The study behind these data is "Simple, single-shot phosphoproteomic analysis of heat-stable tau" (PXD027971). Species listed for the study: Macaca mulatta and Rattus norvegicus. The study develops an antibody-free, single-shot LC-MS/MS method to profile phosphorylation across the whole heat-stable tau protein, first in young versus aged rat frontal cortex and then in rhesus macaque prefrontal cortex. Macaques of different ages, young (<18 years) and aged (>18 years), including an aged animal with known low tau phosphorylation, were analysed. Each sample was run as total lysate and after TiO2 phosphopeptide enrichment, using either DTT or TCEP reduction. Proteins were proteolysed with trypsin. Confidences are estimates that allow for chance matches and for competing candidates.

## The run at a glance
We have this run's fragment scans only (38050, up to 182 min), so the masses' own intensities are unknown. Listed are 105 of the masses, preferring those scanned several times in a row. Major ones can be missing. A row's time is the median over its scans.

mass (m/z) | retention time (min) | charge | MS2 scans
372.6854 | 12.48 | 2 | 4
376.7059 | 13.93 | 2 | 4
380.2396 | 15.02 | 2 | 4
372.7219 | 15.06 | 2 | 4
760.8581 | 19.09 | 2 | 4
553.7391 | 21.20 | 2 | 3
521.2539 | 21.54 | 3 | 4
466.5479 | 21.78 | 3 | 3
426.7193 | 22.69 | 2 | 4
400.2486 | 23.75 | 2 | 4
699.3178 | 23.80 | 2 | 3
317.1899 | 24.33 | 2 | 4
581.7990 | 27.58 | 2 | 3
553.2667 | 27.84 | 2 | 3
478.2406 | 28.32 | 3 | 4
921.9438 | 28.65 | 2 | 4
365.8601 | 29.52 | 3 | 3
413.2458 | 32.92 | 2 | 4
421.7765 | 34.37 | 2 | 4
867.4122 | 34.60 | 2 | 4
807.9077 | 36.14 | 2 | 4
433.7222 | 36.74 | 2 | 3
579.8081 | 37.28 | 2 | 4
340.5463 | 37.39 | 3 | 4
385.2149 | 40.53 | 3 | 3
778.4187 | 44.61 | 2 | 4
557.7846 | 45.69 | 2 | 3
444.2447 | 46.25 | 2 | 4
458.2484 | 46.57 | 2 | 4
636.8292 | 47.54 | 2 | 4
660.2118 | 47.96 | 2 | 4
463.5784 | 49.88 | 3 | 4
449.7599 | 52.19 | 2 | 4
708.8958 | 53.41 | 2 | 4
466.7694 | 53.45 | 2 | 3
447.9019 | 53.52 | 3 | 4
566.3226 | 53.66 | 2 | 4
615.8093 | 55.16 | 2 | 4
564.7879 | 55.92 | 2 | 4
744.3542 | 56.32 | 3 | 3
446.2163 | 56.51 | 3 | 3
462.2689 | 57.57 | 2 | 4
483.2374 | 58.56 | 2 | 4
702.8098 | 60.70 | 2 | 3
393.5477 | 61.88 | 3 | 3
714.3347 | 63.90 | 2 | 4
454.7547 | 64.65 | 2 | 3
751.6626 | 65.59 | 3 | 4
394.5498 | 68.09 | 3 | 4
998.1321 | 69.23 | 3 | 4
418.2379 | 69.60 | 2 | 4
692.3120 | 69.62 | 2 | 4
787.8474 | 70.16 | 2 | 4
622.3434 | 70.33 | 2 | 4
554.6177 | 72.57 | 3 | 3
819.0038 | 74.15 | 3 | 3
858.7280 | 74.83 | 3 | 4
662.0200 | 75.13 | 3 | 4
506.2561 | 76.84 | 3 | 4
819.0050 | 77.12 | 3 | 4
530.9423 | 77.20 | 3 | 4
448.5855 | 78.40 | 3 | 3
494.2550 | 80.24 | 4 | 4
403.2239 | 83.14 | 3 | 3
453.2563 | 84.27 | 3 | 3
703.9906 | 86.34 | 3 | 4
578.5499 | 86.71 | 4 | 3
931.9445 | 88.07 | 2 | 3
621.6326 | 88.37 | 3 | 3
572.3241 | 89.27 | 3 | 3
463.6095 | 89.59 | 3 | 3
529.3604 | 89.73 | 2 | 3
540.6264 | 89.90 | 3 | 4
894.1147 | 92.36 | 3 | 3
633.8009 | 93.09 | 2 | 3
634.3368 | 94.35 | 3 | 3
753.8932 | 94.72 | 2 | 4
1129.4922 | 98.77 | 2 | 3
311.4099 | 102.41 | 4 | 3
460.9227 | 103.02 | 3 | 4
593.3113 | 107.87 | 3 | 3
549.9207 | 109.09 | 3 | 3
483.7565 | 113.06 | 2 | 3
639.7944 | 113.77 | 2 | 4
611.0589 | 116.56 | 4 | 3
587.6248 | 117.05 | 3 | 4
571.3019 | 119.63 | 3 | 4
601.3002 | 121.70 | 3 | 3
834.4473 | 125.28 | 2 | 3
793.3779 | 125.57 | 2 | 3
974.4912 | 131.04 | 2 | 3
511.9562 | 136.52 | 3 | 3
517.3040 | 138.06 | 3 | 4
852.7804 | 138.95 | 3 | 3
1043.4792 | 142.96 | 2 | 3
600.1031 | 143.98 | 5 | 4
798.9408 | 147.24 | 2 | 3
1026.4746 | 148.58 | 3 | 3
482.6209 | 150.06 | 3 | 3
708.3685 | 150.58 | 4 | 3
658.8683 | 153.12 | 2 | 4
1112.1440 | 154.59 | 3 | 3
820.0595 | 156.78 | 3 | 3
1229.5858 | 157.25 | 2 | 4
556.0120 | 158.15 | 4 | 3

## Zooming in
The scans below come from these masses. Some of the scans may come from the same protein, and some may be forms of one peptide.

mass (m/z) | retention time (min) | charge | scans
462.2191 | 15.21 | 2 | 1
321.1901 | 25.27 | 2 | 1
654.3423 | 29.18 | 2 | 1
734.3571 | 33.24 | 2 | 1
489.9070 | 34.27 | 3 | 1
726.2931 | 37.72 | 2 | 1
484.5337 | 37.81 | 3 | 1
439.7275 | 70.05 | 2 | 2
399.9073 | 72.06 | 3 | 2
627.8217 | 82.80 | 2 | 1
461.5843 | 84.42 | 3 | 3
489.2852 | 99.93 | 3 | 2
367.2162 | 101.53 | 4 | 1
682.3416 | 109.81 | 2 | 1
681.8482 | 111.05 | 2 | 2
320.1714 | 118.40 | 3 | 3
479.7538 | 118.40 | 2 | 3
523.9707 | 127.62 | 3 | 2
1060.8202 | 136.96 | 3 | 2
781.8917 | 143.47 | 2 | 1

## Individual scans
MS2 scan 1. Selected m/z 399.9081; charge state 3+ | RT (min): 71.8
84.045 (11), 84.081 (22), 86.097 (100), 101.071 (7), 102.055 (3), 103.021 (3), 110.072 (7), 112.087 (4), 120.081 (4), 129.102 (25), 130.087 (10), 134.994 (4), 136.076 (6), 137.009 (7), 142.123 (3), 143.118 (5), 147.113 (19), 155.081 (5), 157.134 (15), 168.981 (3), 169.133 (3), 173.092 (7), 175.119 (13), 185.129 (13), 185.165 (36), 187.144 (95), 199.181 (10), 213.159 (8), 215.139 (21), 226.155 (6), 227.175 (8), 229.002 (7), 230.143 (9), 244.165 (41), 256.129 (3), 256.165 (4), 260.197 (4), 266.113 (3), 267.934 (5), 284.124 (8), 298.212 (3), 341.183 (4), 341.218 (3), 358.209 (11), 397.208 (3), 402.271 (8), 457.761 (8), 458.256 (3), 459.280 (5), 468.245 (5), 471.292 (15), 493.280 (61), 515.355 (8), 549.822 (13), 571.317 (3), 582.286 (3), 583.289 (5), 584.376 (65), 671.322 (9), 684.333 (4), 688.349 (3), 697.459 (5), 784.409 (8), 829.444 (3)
Fragment assignments:
ion	m/z
y1	175.119
y3	459.280
y3 2+	230.143
y5	688.349
y7 2+	457.761
y8 2+	493.280
y9 2+	549.822
b2	213.159
y5-NH3	671.322
y6-NH3	784.409
a2	185.165
IAL internal	298.212
LIN internal	341.218
imm Q-NH3	84.045
imm L/I	86.097
imm Q	101.071
imm R-NH3	112.087
Top candidate: VIALINDQRR
Match confidence: 99%
Not ruled out: none found
Source protein: Amyloid beta precursor like protein 1 (APLP1, I2CTB2)

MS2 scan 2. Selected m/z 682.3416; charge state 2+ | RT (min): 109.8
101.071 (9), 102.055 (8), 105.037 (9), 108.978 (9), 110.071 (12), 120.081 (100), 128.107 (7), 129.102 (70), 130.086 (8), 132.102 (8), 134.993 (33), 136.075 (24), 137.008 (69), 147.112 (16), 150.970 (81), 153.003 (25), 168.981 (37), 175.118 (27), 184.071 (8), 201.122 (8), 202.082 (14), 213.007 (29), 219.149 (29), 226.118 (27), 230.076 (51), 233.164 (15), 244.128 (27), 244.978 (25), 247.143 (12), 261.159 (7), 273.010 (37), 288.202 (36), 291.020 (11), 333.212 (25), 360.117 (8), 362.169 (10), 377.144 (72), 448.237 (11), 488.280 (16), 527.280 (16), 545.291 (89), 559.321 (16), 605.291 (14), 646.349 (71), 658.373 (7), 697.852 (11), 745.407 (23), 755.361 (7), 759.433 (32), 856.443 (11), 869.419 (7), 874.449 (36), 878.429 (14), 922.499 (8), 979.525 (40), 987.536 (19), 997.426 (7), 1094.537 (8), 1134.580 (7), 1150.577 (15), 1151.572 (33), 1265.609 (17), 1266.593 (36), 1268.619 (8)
Fragment assignments:
ion	m/z
y1	147.112
y3	333.212
y4	448.237
y5	545.291
y6	658.373
y7	745.407
y8	874.449
y9	987.536
b2	230.076
b3	377.144
y1-H2O	129.102
y1-NH3	130.086
y5-H2O	527.280
y8-H2O	856.443
b3-NH3	360.117
a2	202.082
imm E	102.055
imm F	120.081
Top candidate: NDFIESLPN[Deamidated]SVK
Match confidence: 99%
Not ruled out: none found
Source protein: Nucleosome assembly protein 1-like 5 (NAP1L5, H9FSW9)

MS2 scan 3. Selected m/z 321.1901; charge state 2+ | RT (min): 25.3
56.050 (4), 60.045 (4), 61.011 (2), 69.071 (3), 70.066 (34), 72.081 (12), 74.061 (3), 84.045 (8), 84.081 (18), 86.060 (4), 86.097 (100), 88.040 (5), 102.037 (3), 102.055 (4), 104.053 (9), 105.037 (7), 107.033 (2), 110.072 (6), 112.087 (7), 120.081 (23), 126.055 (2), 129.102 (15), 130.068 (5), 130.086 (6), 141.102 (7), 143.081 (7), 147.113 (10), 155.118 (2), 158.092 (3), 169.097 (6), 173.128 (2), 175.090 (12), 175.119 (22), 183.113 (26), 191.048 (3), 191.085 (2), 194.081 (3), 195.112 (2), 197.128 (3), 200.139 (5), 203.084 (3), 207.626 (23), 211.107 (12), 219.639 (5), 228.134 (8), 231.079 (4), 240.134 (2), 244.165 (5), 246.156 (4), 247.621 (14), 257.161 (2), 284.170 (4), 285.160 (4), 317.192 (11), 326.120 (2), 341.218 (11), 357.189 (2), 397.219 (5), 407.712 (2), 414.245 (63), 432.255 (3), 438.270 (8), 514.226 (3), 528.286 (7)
Fragment assignments:
ion	m/z
y1	175.119
y2	246.156
y3	317.192
y4	414.245
y4 2+	207.626
y6	528.286
b3	228.134
y1-NH3	158.092
y4-NH3	397.219
a3	200.139
PA-CO internal	141.102
AA internal	143.081
PA internal	169.097
PAA internal	240.134
imm P	70.066
imm L/I	86.097
imm R-NH3	112.087
Top candidate: LGGPAAR
Match confidence: 95%
Not ruled out: none found
Source protein: DDHD domain containing 1 (DDHD1, A0A5F8ASY3)

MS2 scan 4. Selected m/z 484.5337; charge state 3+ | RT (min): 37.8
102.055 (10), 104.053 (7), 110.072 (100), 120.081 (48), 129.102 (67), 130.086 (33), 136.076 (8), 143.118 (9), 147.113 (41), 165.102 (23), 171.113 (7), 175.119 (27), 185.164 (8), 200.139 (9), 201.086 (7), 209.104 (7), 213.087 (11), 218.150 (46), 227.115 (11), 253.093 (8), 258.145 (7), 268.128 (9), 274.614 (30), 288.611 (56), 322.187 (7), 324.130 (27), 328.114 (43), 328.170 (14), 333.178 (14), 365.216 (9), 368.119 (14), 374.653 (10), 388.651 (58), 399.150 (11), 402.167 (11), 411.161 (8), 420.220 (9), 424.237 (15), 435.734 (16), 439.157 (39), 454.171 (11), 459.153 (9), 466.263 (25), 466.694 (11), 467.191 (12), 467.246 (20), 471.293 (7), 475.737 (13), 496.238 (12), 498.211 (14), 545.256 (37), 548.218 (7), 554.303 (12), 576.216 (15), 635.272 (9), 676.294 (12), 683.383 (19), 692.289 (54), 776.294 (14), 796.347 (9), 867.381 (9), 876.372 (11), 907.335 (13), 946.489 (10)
Fragment assignments:
ion	m/z
y1	147.113
y2	218.150
y3	333.178
y5	545.256
y6	676.294
y8	876.372
b2	253.093
b3	368.119
b4	439.157
b5	576.216
b5 2+	288.611
b6 2+	324.130
b7	776.294
b7 2+	388.651
b8	907.335
b8 2+	454.171
y1-H2O	129.102
y1-NH3	130.086
y2-H2O	200.139
y9-H2O 2+	498.211
a4	411.161
a5	548.218
AE internal	201.086
AH internal	209.104
PD internal	213.087
PDD internal	328.114
PDDA internal	399.150
MPDD internal	459.153
imm E	102.055
imm M	104.053
imm H	110.072
Top candidate: HDDAHAEMPDDAK
Match confidence: 99%
Not ruled out: none found
Source protein: Nucleosome assembly protein 1-like 5 (NAP1L5, H9FSW9)

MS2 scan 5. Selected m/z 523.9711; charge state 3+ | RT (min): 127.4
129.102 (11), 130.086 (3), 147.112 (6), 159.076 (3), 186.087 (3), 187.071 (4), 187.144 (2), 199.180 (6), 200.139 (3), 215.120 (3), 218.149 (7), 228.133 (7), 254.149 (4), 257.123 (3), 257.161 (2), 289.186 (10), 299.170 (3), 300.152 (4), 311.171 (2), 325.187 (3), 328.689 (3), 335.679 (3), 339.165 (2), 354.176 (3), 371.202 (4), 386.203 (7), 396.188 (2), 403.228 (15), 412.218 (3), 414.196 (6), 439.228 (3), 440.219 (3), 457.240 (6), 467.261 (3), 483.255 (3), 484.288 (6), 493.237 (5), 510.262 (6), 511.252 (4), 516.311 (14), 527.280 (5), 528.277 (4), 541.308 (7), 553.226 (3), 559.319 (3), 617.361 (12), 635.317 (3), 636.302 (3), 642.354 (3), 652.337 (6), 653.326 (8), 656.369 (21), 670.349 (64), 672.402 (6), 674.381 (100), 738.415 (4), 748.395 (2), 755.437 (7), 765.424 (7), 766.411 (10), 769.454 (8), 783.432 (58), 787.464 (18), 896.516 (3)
Fragment assignments:
ion	m/z
y1	147.112
y2	218.149
y3	289.186
y4	403.228
y5	516.311
y6	617.361
y7	674.381
y8	787.464
b2	257.161
b3	371.202
b4	484.288
b5	541.308
b6	670.349
b6 2+	335.679
b7	783.432
b8	896.516
y1-H2O	129.102
y1-NH3	130.086
y2-H2O	200.139
y4-NH3	386.203
y7-H2O	656.369
y7-H2O 2+	328.689
y8-H2O	769.454
b3-NH3	354.176
b4-NH3	467.261
b6-H2O	652.337
b6-NH3	653.326
b7-H2O	765.424
b7-NH3	766.411
a6	642.354
a7	755.437
GT internal	159.076
NA internal	186.087
GE internal	187.071
NL internal	228.133
NAA internal	257.123
LNA internal	299.170
LGE internal	300.152
NLGE internal	414.196
Top candidate: KQNLGELIGTLNAAK
Match confidence: 99%
Not ruled out: none found
Source protein: Triosephosphate isomerase (TPI1, P15426)

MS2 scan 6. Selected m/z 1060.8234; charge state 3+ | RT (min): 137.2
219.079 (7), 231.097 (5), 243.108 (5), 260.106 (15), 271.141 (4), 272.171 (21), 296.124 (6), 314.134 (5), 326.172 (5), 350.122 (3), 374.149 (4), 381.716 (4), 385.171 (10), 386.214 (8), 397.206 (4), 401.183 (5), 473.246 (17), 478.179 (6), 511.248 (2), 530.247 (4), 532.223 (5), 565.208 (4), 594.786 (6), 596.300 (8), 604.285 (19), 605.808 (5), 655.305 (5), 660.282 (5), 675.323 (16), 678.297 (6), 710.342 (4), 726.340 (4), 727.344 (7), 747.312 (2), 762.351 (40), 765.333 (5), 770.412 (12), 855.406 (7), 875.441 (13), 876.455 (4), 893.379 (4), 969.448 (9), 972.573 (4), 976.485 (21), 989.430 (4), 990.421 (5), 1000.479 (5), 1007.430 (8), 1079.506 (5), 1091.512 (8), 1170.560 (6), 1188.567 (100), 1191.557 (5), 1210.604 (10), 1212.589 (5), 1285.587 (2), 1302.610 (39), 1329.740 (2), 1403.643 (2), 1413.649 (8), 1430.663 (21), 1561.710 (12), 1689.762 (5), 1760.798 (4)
Fragment assignments:
ion	m/z
y2	272.171
y3	386.214
y4	473.246
y5	604.285
y6	675.323
y7	762.351
y8	875.441
y9	976.485
y10	1091.512
y11	1188.567
y11 2+	594.786
y12	1302.610
y13	1430.663
y14	1561.710
y15	1689.762
y16	1760.798
b2	219.079
b3	350.122
b4	478.179
b5	565.208
b6	678.297
b7	765.333
b8	893.379
b9	1007.430
y11-H2O	1170.560
y12-NH3	1285.587
y13-NH3	1413.649
b6-H2O	660.282
b7-H2O	747.312
QN internal	243.108
MQ internal	260.106
AAQ internal	271.141
PDT-H2O internal	296.124
PDT internal	314.134
MQN internal	374.149
Top candidate: SMMQSLSQNP[Oxidation]DLAAQMQNPDTLSAMSNPR via the M+1 peak
Match confidence: 90%
Not ruled out: none found
Source protein: a variant or close relative of Ubiquilin-2 (UBQLN2, F6TBT9)

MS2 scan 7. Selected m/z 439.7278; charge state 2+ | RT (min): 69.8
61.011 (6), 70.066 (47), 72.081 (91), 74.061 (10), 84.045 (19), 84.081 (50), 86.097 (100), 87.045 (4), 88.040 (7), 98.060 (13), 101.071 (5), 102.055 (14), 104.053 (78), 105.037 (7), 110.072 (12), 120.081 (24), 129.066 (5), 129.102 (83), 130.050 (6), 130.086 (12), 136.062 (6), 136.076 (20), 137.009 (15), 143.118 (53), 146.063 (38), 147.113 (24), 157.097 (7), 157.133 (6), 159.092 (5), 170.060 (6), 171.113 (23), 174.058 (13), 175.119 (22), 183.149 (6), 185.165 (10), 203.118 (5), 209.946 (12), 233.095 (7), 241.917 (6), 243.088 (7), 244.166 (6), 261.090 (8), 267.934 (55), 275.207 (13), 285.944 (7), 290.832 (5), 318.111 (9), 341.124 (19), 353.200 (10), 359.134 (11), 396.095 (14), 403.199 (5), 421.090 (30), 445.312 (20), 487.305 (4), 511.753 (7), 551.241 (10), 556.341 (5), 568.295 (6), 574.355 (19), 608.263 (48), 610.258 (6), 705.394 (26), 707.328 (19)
Fragment assignments:
ion	m/z
y1	147.113
y2	275.207
y4	445.312
y5	574.355
y6	705.394
y6 2+	353.200
b1	174.058
y1-H2O	129.102
y1-NH3	130.086
y5-H2O	556.341
a1	146.063
MEG internal	318.111
imm E-H2O	84.045
imm K-NH3	84.081
imm L/I	86.097
imm E	102.055
imm M	104.053
Top candidate: [Acetyl]-MMEGLKK
Match confidence: 99%
Not ruled out: none found
Source protein: SH3-containing GRB2-like protein 3-interacting protein 1 (SGIP1, F7HM60)

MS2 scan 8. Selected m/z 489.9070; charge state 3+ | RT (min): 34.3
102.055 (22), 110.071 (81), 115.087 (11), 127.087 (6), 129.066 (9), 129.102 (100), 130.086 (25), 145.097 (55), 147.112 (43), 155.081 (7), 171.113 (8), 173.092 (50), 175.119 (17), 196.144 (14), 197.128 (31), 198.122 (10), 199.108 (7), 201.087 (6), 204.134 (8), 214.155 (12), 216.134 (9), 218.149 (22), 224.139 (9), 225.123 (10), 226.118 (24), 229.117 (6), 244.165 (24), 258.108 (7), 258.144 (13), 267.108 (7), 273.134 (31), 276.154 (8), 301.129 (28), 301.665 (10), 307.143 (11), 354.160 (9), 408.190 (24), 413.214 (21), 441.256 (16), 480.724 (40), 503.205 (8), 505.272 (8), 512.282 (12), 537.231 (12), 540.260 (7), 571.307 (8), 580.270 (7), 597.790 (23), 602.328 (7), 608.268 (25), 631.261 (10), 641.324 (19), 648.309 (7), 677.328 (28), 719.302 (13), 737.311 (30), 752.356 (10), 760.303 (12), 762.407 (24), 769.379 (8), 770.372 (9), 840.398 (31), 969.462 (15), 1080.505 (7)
Fragment assignments:
ion	m/z
y1	147.112
y2	276.154
y3	413.214
y4	512.282
y5	641.324
y6	769.379
y8	969.462
y10 2+	597.790
y11 2+	648.309
b2	173.092
y1-H2O	129.102
y1-NH3	130.086
y2-H2O	258.144
y6-NH3	752.356
y9-H2O 2+	540.260
b2-H2O	155.081
a2	145.097
imm E	102.055
imm H	110.071
Top candidate: TATPQEAQEVHEK
Match confidence: 99%
Not ruled out: none found
Source protein: Triosephosphate isomerase (TPI1, P15426) (or a close relative)

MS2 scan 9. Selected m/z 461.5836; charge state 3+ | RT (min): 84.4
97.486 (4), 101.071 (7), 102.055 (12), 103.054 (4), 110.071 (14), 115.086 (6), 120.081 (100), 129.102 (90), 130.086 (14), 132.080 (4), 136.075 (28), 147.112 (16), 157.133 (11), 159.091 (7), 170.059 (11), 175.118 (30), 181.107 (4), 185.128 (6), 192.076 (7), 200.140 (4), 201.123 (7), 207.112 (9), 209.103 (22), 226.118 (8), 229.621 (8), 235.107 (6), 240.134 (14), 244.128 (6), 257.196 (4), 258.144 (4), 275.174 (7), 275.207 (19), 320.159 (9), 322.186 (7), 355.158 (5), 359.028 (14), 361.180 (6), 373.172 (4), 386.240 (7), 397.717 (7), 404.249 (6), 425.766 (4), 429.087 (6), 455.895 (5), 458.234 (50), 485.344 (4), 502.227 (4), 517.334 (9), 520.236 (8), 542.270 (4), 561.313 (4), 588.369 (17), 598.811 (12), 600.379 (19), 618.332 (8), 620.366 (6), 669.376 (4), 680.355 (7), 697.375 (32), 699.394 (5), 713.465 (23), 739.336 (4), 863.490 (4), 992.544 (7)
Fragment assignments:
ion	m/z
y1	147.112
y2	275.207
y3	404.249
y4	517.334
y5	588.369
y7	863.490
y8	992.544
y10 2+	618.332
b4	520.236
y1-H2O	129.102
y1-NH3	130.086
y2-H2O	257.196
y3-H2O	386.240
y6-NH3	699.394
b4-H2O	502.227
a2	235.107
DKE-H2O internal	355.158
DKE internal	373.172
imm Q	101.071
imm E	102.055
imm F	120.081
Top candidate: FDKEFQALEKK
Match confidence: 99%
Not ruled out: none found
Source protein: Nucleosome assembly protein 1-like 5 (NAP1L5, H9FSW9)

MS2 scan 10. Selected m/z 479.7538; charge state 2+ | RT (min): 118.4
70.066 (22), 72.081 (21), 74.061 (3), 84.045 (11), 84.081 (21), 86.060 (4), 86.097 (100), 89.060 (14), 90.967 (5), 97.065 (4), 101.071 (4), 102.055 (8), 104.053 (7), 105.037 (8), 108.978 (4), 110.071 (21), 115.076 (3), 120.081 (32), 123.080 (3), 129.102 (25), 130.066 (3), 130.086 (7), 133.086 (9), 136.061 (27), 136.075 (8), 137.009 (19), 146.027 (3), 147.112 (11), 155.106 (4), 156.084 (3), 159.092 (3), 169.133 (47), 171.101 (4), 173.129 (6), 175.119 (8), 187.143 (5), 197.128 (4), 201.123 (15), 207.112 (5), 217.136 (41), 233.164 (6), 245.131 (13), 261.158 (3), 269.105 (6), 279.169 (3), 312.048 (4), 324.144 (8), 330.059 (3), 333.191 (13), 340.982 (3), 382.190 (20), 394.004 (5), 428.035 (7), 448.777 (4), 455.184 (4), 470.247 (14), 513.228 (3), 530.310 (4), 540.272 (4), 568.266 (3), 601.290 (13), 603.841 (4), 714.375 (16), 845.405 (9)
Fragment assignments:
ion	m/z
y1	147.112
y2	333.191
y3	470.247
y4	601.290
y5	714.375
b2	245.131
y1-H2O	129.102
y1-NH3	130.086
a2	217.136
IMH internal	382.190
MHW internal	455.184
MIMH internal	513.228
IMHW internal	568.266
imm K-NH3	84.081
imm L/I	86.097
imm M	104.053
imm H	110.071
imm W	159.092
Top candidate: LMIMHWK
Match confidence: 99%
Not ruled out: none found
Source protein: Transcription elongation factor A protein-like 1 (TCEAL1, A2D671)

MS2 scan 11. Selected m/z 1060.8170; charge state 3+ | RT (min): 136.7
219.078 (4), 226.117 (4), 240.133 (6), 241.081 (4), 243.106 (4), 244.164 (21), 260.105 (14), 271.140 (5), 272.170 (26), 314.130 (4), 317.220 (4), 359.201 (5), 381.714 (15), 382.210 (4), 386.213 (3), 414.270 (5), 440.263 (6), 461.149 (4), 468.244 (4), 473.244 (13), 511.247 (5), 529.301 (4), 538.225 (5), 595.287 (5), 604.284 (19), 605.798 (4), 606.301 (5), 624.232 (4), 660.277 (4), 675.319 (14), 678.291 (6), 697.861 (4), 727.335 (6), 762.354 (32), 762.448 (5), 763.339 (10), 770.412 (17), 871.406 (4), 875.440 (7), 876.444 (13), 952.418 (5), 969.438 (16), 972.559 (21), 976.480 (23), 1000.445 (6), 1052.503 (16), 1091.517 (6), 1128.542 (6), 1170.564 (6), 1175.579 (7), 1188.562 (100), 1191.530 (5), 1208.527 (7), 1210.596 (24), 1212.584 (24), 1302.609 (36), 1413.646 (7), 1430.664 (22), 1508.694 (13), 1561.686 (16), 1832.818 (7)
Fragment assignments:
ion	m/z
y2	272.170
y3	386.213
y4	473.244
y5	604.284
y6	675.319
y7	762.354
y8	875.440
y9	976.480
y10	1091.517
y11	1188.562
y12	1302.609
y13	1430.664
y14	1561.686
b2	219.078
b6	678.291
y11-H2O	1170.564
y13-NH3	1413.646
b4-NH3	461.149
b6-H2O	660.277
QN internal	243.106
MQ internal	260.105
AAQ internal	271.140
y8 M+1	876.444
Top candidate: SMMQSLSQNP[Oxidation]DLAAQMQNPDTLSAMSNPR via the M+1 peak
Match confidence: 85%
Not ruled out: SMMQSLSQNPDLAAQM[Oxidation]QNPDTLSAMSNPR via the M+1 peak (15%)
The site of the modification is ambiguous.
Source protein: a variant or close relative of Ubiquilin-2 (UBQLN2, F6TBT9)

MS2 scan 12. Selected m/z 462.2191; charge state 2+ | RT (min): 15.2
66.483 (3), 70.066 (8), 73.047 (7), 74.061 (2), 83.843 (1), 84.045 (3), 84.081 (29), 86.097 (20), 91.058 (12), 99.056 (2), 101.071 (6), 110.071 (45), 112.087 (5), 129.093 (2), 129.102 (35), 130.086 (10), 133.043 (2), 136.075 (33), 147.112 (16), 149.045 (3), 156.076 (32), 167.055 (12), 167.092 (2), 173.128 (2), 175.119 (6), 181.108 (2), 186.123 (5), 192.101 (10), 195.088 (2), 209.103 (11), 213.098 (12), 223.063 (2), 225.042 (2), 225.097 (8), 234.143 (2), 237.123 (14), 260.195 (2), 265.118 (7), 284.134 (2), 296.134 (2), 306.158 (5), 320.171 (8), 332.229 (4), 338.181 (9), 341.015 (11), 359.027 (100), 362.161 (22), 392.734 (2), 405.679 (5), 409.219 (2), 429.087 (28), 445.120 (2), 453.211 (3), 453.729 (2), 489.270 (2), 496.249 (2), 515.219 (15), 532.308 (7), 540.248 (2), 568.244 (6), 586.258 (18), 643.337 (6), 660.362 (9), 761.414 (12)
Fragment assignments:
ion	m/z
y1	156.076
y2	213.098
y3	284.134
y6	515.219
y7	586.258
y8 2+	362.161
y9 2+	405.679
b3	338.181
b4	409.219
b5	496.249
y2-H2O	195.088
y7-H2O	568.244
b3-H2O	320.171
a2	173.128
prec-H2O 2+	453.211
SHA internal	296.134
imm L/I	86.097
imm H	110.071
Top candidate: LSHASSGAGH
Match confidence: 99%
Not ruled out: none found
Source protein: RAP1 GTPase activating protein 2 (RAP1GAP2, A0A5F8ARQ0)
Apparently also in the isolation window: YTQAEGKK/2 at m/z 462.74, with y1 147.112, b2 265.118, y3 332.229, y5 532.308, y6 660.362, y7 761.414

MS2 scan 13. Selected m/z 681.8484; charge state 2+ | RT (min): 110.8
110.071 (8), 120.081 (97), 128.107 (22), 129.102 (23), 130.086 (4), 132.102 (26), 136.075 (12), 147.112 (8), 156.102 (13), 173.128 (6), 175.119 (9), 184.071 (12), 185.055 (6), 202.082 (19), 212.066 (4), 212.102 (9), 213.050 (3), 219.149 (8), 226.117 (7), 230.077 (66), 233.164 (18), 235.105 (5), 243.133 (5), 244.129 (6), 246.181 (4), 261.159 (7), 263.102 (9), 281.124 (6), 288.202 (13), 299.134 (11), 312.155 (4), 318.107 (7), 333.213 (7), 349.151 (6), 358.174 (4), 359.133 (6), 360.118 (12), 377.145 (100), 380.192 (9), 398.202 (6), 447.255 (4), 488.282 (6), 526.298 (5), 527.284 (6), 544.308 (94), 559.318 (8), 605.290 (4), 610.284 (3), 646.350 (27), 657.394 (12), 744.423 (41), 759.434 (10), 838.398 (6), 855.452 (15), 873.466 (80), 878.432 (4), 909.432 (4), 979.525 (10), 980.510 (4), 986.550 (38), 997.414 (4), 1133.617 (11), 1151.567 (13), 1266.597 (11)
Compared with scan 2, this peptide measures about 0.99 Da lighter. The peaks in common include that scan's b2, b3, y1 and y3. Moved by the same mass: that scan's y4 to 447.255, y5 to 544.308, y6 to 657.394, y7 to 744.423, y8 to 873.466.
Fragment assignments:
ion	m/z
y1	147.112
y2	246.181
y3	333.213
y4	447.255
y5	544.308
y6	657.394
y7	744.423
y8	873.466
y9	986.550
y10	1133.617
b2	230.077
b3	377.145
y1-H2O	129.102
y1-NH3	130.086
y5-H2O	526.298
y5-NH3	527.284
y8-H2O	855.452
b2-H2O	212.066
b2-NH3	213.050
b3-H2O	359.133
b3-NH3	360.118
a2	202.082
a3	349.151
PN internal	212.102
FI-CO internal	233.164
DF-CO internal	235.105
IE internal	243.133
FI internal	261.159
DF internal	263.102
PNS-H2O internal	281.124
PNS internal	299.134
PNSV internal	398.202
imm F	120.081
Top candidate: NDFIESLPNSVK
Match confidence: 99%
Not ruled out: none found
Source protein: Nucleosome assembly protein 1-like 5 (NAP1L5, H9FSW9)

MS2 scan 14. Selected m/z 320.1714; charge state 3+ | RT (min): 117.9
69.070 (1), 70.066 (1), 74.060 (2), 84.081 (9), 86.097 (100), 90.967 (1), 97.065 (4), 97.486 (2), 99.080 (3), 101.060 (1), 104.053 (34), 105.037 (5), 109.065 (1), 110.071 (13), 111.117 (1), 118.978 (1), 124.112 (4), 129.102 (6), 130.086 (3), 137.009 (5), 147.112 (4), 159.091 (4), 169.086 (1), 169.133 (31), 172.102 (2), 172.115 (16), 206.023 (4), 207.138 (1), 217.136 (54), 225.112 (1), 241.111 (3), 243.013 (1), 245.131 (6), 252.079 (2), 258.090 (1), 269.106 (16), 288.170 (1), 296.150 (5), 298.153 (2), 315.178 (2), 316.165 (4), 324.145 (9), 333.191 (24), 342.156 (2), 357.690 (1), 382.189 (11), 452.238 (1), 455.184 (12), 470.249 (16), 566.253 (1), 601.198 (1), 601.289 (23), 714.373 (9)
Same neutral mass as scan 10, at another charge. The peaks in common include that scan's b2, y1, y2, y3, y4 and y5.
Fragment assignments:
ion	m/z
y1	147.112
y1 2+	74.060
y2	333.191
y3	470.249
y4	601.289
y5	714.373
y5 2+	357.690
b2	245.131
y1-H2O	129.102
y1-NH3	130.086
y2-H2O	315.178
y2-NH3	316.165
y3-H2O	452.238
a2	217.136
MH-CO internal	241.111
MH internal	269.106
HW-CO internal	296.150
HW internal	324.145
IMH internal	382.189
MHW internal	455.184
imm K-NH3	84.081
imm L/I	86.097
imm M	104.053
imm H	110.071
imm W	159.091
Top candidate: LMIMHWK
Match confidence: 99%
Not ruled out: none found
Source protein: Transcription elongation factor A protein-like 1 (TCEAL1, A2D671)

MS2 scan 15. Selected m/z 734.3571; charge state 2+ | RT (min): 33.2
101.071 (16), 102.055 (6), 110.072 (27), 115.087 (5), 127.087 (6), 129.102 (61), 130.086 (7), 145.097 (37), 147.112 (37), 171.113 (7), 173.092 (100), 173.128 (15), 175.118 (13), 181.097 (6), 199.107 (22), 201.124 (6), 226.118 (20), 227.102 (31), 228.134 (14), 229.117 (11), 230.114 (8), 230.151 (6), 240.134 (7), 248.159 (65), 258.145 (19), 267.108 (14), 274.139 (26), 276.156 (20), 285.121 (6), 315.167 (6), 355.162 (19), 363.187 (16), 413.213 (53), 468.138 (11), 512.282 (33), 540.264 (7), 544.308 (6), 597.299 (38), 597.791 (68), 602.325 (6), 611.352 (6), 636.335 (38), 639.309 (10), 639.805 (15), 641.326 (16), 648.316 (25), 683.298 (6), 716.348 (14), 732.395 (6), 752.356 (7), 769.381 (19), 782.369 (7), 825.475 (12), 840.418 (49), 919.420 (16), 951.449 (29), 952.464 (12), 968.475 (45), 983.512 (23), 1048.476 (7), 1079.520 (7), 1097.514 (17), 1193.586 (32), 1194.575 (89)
Same neutral mass as scan 8, at another charge. Recurring here: that scan's y1, y2, y3, y4, y5, y6, y10 2+ and y11 2+.
Fragment assignments:
ion	m/z
y1	147.112
y2	276.156
y3	413.213
y4	512.282
y5	641.326
y6	769.381
y7	840.418
y9	1097.514
y10	1194.575
y10 2+	597.791
y11 2+	648.316
b2	173.092
b3	274.139
y1-H2O	129.102
y1-NH3	130.086
y2-H2O	258.145
y6-NH3	752.356
y8-H2O	951.449
y9-H2O	1079.520
y9-H2O 2+	540.264
y11-H2O 2+	639.309
y11-NH3 2+	639.805
a2	145.097
TP-CO internal	171.113
TP-H2O internal	181.097
TP internal	199.107
EV-CO internal	201.124
PQ internal	226.118
EV internal	229.117
HE internal	267.108
PQE internal	355.162
PQEAQE internal	683.298
imm Q	101.071
imm E	102.055
imm H	110.072
Top candidate: TATPQEAQEVHEK
Match confidence: 95%
Not ruled out: none found
Source protein: Triosephosphate isomerase (TPI1, P15426) (or a close relative)

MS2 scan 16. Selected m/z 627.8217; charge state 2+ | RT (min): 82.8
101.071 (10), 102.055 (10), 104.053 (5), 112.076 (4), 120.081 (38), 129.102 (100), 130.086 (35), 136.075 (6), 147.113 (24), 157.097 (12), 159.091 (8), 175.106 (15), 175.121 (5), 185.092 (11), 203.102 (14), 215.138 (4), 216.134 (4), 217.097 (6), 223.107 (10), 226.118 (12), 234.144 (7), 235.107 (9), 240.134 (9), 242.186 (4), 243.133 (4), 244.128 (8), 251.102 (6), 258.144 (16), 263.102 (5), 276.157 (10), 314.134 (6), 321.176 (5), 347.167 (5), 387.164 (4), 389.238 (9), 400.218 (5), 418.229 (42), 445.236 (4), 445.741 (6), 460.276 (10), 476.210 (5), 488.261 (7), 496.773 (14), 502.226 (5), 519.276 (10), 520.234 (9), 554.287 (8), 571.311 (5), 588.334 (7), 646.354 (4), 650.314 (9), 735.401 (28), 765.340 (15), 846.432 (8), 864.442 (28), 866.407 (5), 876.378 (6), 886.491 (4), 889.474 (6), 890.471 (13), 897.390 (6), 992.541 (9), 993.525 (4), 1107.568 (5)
Against scan 9, the neutral mass is about 128.10 Da lighter. Shared peaks include that scan's b4 and y1. Shifted by that mass: scan 9's y3 to 276.157 (y2 here), y4 to 389.238 (y3 here), y5 to 460.276 (y4 here), y7 to 735.401 (y6 here), y8 to 864.442 (y7 here).
Fragment assignments:
ion	m/z
y1	147.113
y2	276.157
y3	389.238
y4	460.276
y5	588.334
y6	735.401
y7	864.442
y8	992.541
y8 2+	496.773
y9	1107.568
y9 2+	554.287
b2	263.102
b4	520.234
b7	866.407
y1-H2O	129.102
y1-NH3	130.086
y2-H2O	258.144
y5-NH3	571.311
y7-H2O	846.432
y8-NH3 2+	488.261
b4-H2O	502.226
a2	235.107
LE-CO internal	215.138
DK-CO internal	216.134
LE internal	243.133
DK internal	244.128
EFQA internal	476.210
imm Q	101.071
imm E	102.055
imm F	120.081
Top candidate: FDKEFQALEK
Match confidence: 99%
Not ruled out: none found
Source protein: Nucleosome assembly protein 1-like 5 (NAP1L5, H9FSW9)

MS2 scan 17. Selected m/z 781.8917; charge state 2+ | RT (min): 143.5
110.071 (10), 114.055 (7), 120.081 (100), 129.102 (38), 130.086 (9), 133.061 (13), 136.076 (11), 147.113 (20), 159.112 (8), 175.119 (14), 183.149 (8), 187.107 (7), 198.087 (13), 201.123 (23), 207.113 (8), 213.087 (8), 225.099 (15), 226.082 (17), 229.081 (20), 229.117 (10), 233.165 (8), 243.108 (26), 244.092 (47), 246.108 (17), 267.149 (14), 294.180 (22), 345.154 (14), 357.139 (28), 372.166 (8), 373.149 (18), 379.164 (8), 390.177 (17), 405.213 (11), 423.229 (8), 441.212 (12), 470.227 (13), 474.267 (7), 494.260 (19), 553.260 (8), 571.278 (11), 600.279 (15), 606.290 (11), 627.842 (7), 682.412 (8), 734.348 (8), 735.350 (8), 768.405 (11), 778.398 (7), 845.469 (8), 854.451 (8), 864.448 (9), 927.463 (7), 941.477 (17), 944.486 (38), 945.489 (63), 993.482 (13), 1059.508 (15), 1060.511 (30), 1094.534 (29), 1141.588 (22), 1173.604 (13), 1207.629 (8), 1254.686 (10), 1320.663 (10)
Fragment assignments:
ion	m/z
y1	147.113
y2	294.180
y4	494.260
y7	864.448
y8	993.482
y9	1094.534
y10	1207.629
b1	114.055
y1-H2O	129.102
y1-NH3	130.086
y3-H2O	405.213
b5-NH3	553.260
imm F	120.081
Top candidate: [Acetyl]-ANQLTEEQIAEFK
Match confidence: 99%
Not ruled out: none found
Source protein: Calmodulin-like protein 3 (Calml3, Q5U206, Rattus norvegicus)

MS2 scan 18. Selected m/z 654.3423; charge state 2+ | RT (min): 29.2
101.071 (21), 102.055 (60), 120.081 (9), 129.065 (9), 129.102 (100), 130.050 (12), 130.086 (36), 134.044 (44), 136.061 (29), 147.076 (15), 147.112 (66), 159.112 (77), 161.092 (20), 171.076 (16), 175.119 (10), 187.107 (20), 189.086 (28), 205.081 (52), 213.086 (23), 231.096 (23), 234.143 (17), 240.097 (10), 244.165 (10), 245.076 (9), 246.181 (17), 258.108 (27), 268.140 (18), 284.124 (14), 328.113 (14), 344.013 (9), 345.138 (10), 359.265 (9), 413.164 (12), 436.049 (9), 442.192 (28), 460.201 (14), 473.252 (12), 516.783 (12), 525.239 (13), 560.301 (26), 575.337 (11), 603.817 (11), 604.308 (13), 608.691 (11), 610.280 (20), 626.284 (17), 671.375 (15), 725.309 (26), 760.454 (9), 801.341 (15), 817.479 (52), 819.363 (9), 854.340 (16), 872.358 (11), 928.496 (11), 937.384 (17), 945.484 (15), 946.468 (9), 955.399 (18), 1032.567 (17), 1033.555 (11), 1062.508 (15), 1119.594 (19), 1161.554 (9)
Fragment assignments:
ion	m/z
y1	147.112
y2	246.181
y3	359.265
y5	575.337
y7	760.454
y8	817.479
y10	1032.567
y10 2+	516.783
y11	1119.594
y11 2+	560.301
y12 2+	603.817
b2	189.086
b11	1062.508
b12	1161.554
y1-H2O	129.102
y1-NH3	130.086
y9-NH3	928.496
b2-H2O	171.076
b3-H2O	258.108
b4-H2O	345.138
a2	161.092
imm Q	101.071
imm E	102.055
Top candidate: TSSSQGGKSELVK
Match confidence: 99%
Not ruled out: none found
Source protein: Succinate dehydrogenase complex assembly factor 4 (SMAP1, A0A5F8ADU4)

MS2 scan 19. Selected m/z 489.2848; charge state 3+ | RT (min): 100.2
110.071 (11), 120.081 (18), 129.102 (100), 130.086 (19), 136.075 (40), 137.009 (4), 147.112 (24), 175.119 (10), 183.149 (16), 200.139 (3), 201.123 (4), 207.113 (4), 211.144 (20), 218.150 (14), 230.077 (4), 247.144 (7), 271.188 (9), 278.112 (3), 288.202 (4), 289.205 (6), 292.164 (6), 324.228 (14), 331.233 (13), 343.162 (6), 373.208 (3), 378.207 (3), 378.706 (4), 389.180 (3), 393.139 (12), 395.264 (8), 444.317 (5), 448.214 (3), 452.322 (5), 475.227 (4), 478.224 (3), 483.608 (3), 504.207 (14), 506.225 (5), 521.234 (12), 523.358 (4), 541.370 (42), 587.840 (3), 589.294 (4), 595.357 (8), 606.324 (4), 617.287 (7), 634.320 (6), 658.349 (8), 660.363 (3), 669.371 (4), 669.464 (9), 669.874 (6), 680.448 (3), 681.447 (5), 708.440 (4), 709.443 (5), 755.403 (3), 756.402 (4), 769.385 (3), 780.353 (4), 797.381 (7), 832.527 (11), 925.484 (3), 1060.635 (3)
Fragment assignments:
ion	m/z
y1	147.112
y2	218.150
y3	331.233
y4	444.317
y5	541.370
y5 2+	271.188
y6	669.464
y7	832.527
y9	1060.635
y10 2+	587.840
y11 2+	669.371
b2	292.164
b4	521.234
b5	634.320
b6	797.381
b7	925.484
b11 2+	660.363
y1-H2O	129.102
y1-NH3	130.086
y2-H2O	200.139
y2-NH3	201.123
b3-NH3	389.180
b4-NH3	504.207
b5-NH3	617.287
b6-NH3	780.353
a5	606.324
a6	769.385
prec-NH3 3+	483.608
PL-CO internal	183.149
PL internal	211.144
ND internal	230.077
YN internal	278.112
PLL internal	324.228
NDI internal	343.162
YND internal	393.139
PLLA internal	395.264
KPLL internal	452.322
YNDI internal	506.225
imm Y	136.075
y11 2+ M+1	669.874
Top candidate: KYNDIYKPLLAK
Match confidence: 99%
Not ruled out: none found
Source protein: Nucleosome assembly protein 1-like 5 (NAP1L5, H9FSW9)

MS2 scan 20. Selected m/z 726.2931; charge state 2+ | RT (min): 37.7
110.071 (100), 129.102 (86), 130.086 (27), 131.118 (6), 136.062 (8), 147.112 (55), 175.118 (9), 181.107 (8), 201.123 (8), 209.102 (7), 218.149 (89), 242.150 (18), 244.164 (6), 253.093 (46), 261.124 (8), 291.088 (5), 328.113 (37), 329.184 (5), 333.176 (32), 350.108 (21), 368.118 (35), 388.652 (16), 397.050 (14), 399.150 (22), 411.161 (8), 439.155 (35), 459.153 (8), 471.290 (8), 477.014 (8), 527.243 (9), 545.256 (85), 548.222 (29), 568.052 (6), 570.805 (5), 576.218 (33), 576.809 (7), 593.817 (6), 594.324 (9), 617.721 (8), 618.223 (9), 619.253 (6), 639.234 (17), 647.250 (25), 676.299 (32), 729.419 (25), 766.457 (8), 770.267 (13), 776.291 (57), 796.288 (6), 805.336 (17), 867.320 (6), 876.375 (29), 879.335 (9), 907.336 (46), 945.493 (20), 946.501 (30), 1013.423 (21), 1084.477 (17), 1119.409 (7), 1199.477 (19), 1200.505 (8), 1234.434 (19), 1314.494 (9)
Same neutral mass as scan 4, at another charge and at about the same time. The peaks in common include that scan's b7 2+, b8, y1, y2, y3, y5, y6 and y8.
Fragment assignments:
ion	m/z
y1	147.112
y2	218.149
y3	333.176
y5	545.256
y6	676.299
y7	805.336
y8	876.375
y9	1013.423
y10	1084.477
y11	1199.477
b2	253.093
b3	368.118
b4	439.155
b5	576.218
b6	647.250
b7	776.291
b7 2+	388.652
b8	907.336
b10	1119.409
b11	1234.434
b11 2+	617.721
y1-H2O	129.102
y1-NH3	130.086
y2-NH3	201.123
y5-H2O	527.243
b3-H2O	350.108
a4	411.161
a5	548.222
a6	619.253
a8	879.335
AH-CO internal	181.107
AH internal	209.102
PDD internal	328.113
PDDA internal	399.150
MPDD internal	459.153
imm H	110.071
b11 2+ M+1	618.223
Top candidate: HDDAHAEMPDDAK
Match confidence: 99%
Not ruled out: none found
Source protein: Nucleosome assembly protein 1-like 5 (NAP1L5, H9FSW9)

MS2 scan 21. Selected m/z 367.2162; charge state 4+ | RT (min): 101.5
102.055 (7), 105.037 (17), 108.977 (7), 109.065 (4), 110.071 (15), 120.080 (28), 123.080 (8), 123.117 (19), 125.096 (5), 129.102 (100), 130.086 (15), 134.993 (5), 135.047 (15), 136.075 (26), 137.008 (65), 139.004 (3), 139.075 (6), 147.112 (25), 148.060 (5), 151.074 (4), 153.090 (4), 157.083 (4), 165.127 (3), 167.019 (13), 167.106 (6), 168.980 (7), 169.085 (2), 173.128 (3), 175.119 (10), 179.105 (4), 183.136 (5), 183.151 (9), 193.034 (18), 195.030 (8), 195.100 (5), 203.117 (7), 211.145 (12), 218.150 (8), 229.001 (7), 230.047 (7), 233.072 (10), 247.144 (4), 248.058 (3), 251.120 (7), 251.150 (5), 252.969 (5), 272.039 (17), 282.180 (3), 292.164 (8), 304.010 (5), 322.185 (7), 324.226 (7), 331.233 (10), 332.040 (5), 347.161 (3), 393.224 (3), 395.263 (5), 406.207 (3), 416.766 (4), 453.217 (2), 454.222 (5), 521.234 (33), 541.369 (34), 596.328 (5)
Same neutral mass as scan 19, at another charge. Shared peaks include scan 19's b2, b4, y1, y2, y3 and y5.
Fragment assignments:
ion	m/z
y1	147.112
y2	218.150
y3	331.233
y5	541.369
y7 2+	416.766
b2	292.164
b3	406.207
b4	521.234
y1-H2O	129.102
y1-NH3	130.086
PLL internal	324.226
PLLA internal	395.263
imm Y	136.075
Top candidate: KYNDIYKPLLAK
Match confidence: 99%
Not ruled out: none found
Source protein: Nucleosome assembly protein 1-like 5 (NAP1L5, H9FSW9)

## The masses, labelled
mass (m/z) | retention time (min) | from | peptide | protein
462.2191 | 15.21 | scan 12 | LSHASSGAGH | RAP1GAP2
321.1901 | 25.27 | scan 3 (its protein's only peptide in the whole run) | LGGPAAR | DDHD1 (rests on one peptide)
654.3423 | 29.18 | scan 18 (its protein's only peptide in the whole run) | TSSSQGGKSELVK | SMAP1 (rests on one peptide)
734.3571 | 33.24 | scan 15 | TATPQEAQEVHEK | TPI1 (or a close relative)
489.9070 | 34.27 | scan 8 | TATPQEAQEVHEK | TPI1 (or a close relative)
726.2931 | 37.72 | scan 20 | HDDAHAEMPDDAK | NAP1L5
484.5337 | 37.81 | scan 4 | HDDAHAEMPDDAK | NAP1L5
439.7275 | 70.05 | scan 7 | [Acetyl]-MMEGLKK | SGIP1
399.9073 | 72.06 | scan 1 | VIALINDQRR | APLP1
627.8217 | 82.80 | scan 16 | FDKEFQALEK | NAP1L5
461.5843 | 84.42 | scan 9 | FDKEFQALEKK | NAP1L5
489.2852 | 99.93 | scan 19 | KYNDIYKPLLAK | NAP1L5
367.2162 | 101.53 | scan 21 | KYNDIYKPLLAK | NAP1L5
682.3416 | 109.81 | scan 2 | NDFIESLPN[Deamidated]SVK | NAP1L5
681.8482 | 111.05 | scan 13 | NDFIESLPNSVK | NAP1L5
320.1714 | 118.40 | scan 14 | LMIMHWK | TCEAL1
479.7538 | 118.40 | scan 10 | LMIMHWK | TCEAL1
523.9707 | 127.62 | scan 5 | KQNLGELIGTLNAAK | TPI1
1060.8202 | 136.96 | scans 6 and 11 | SMMQSLSQNP[Oxidation]DLAAQMQNPDTLSAMSNPR via the M+1 peak | a variant or close relative of UBQLN2
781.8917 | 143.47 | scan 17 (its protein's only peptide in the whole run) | [Acetyl]-ANQLTEEQIAEFK | Calml3 (rests on one peptide)

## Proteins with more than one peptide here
- Scans 2, 4, 9, 13, 16, 19, 20 and 21: 5 peptides of Nucleosome assembly protein 1-like 5 (NAP1L5, H9FSW9). These scans cover residues 67-78, 98-119 and 169-181 of its 182 residues.
- Scans 5, 8 and 15: 2 peptides of Triosephosphate isomerase (TPI1, P15426). These scans cover residues 19-33 and 176-188 of its 249 residues. 1 of the peptides could also come from a close relative.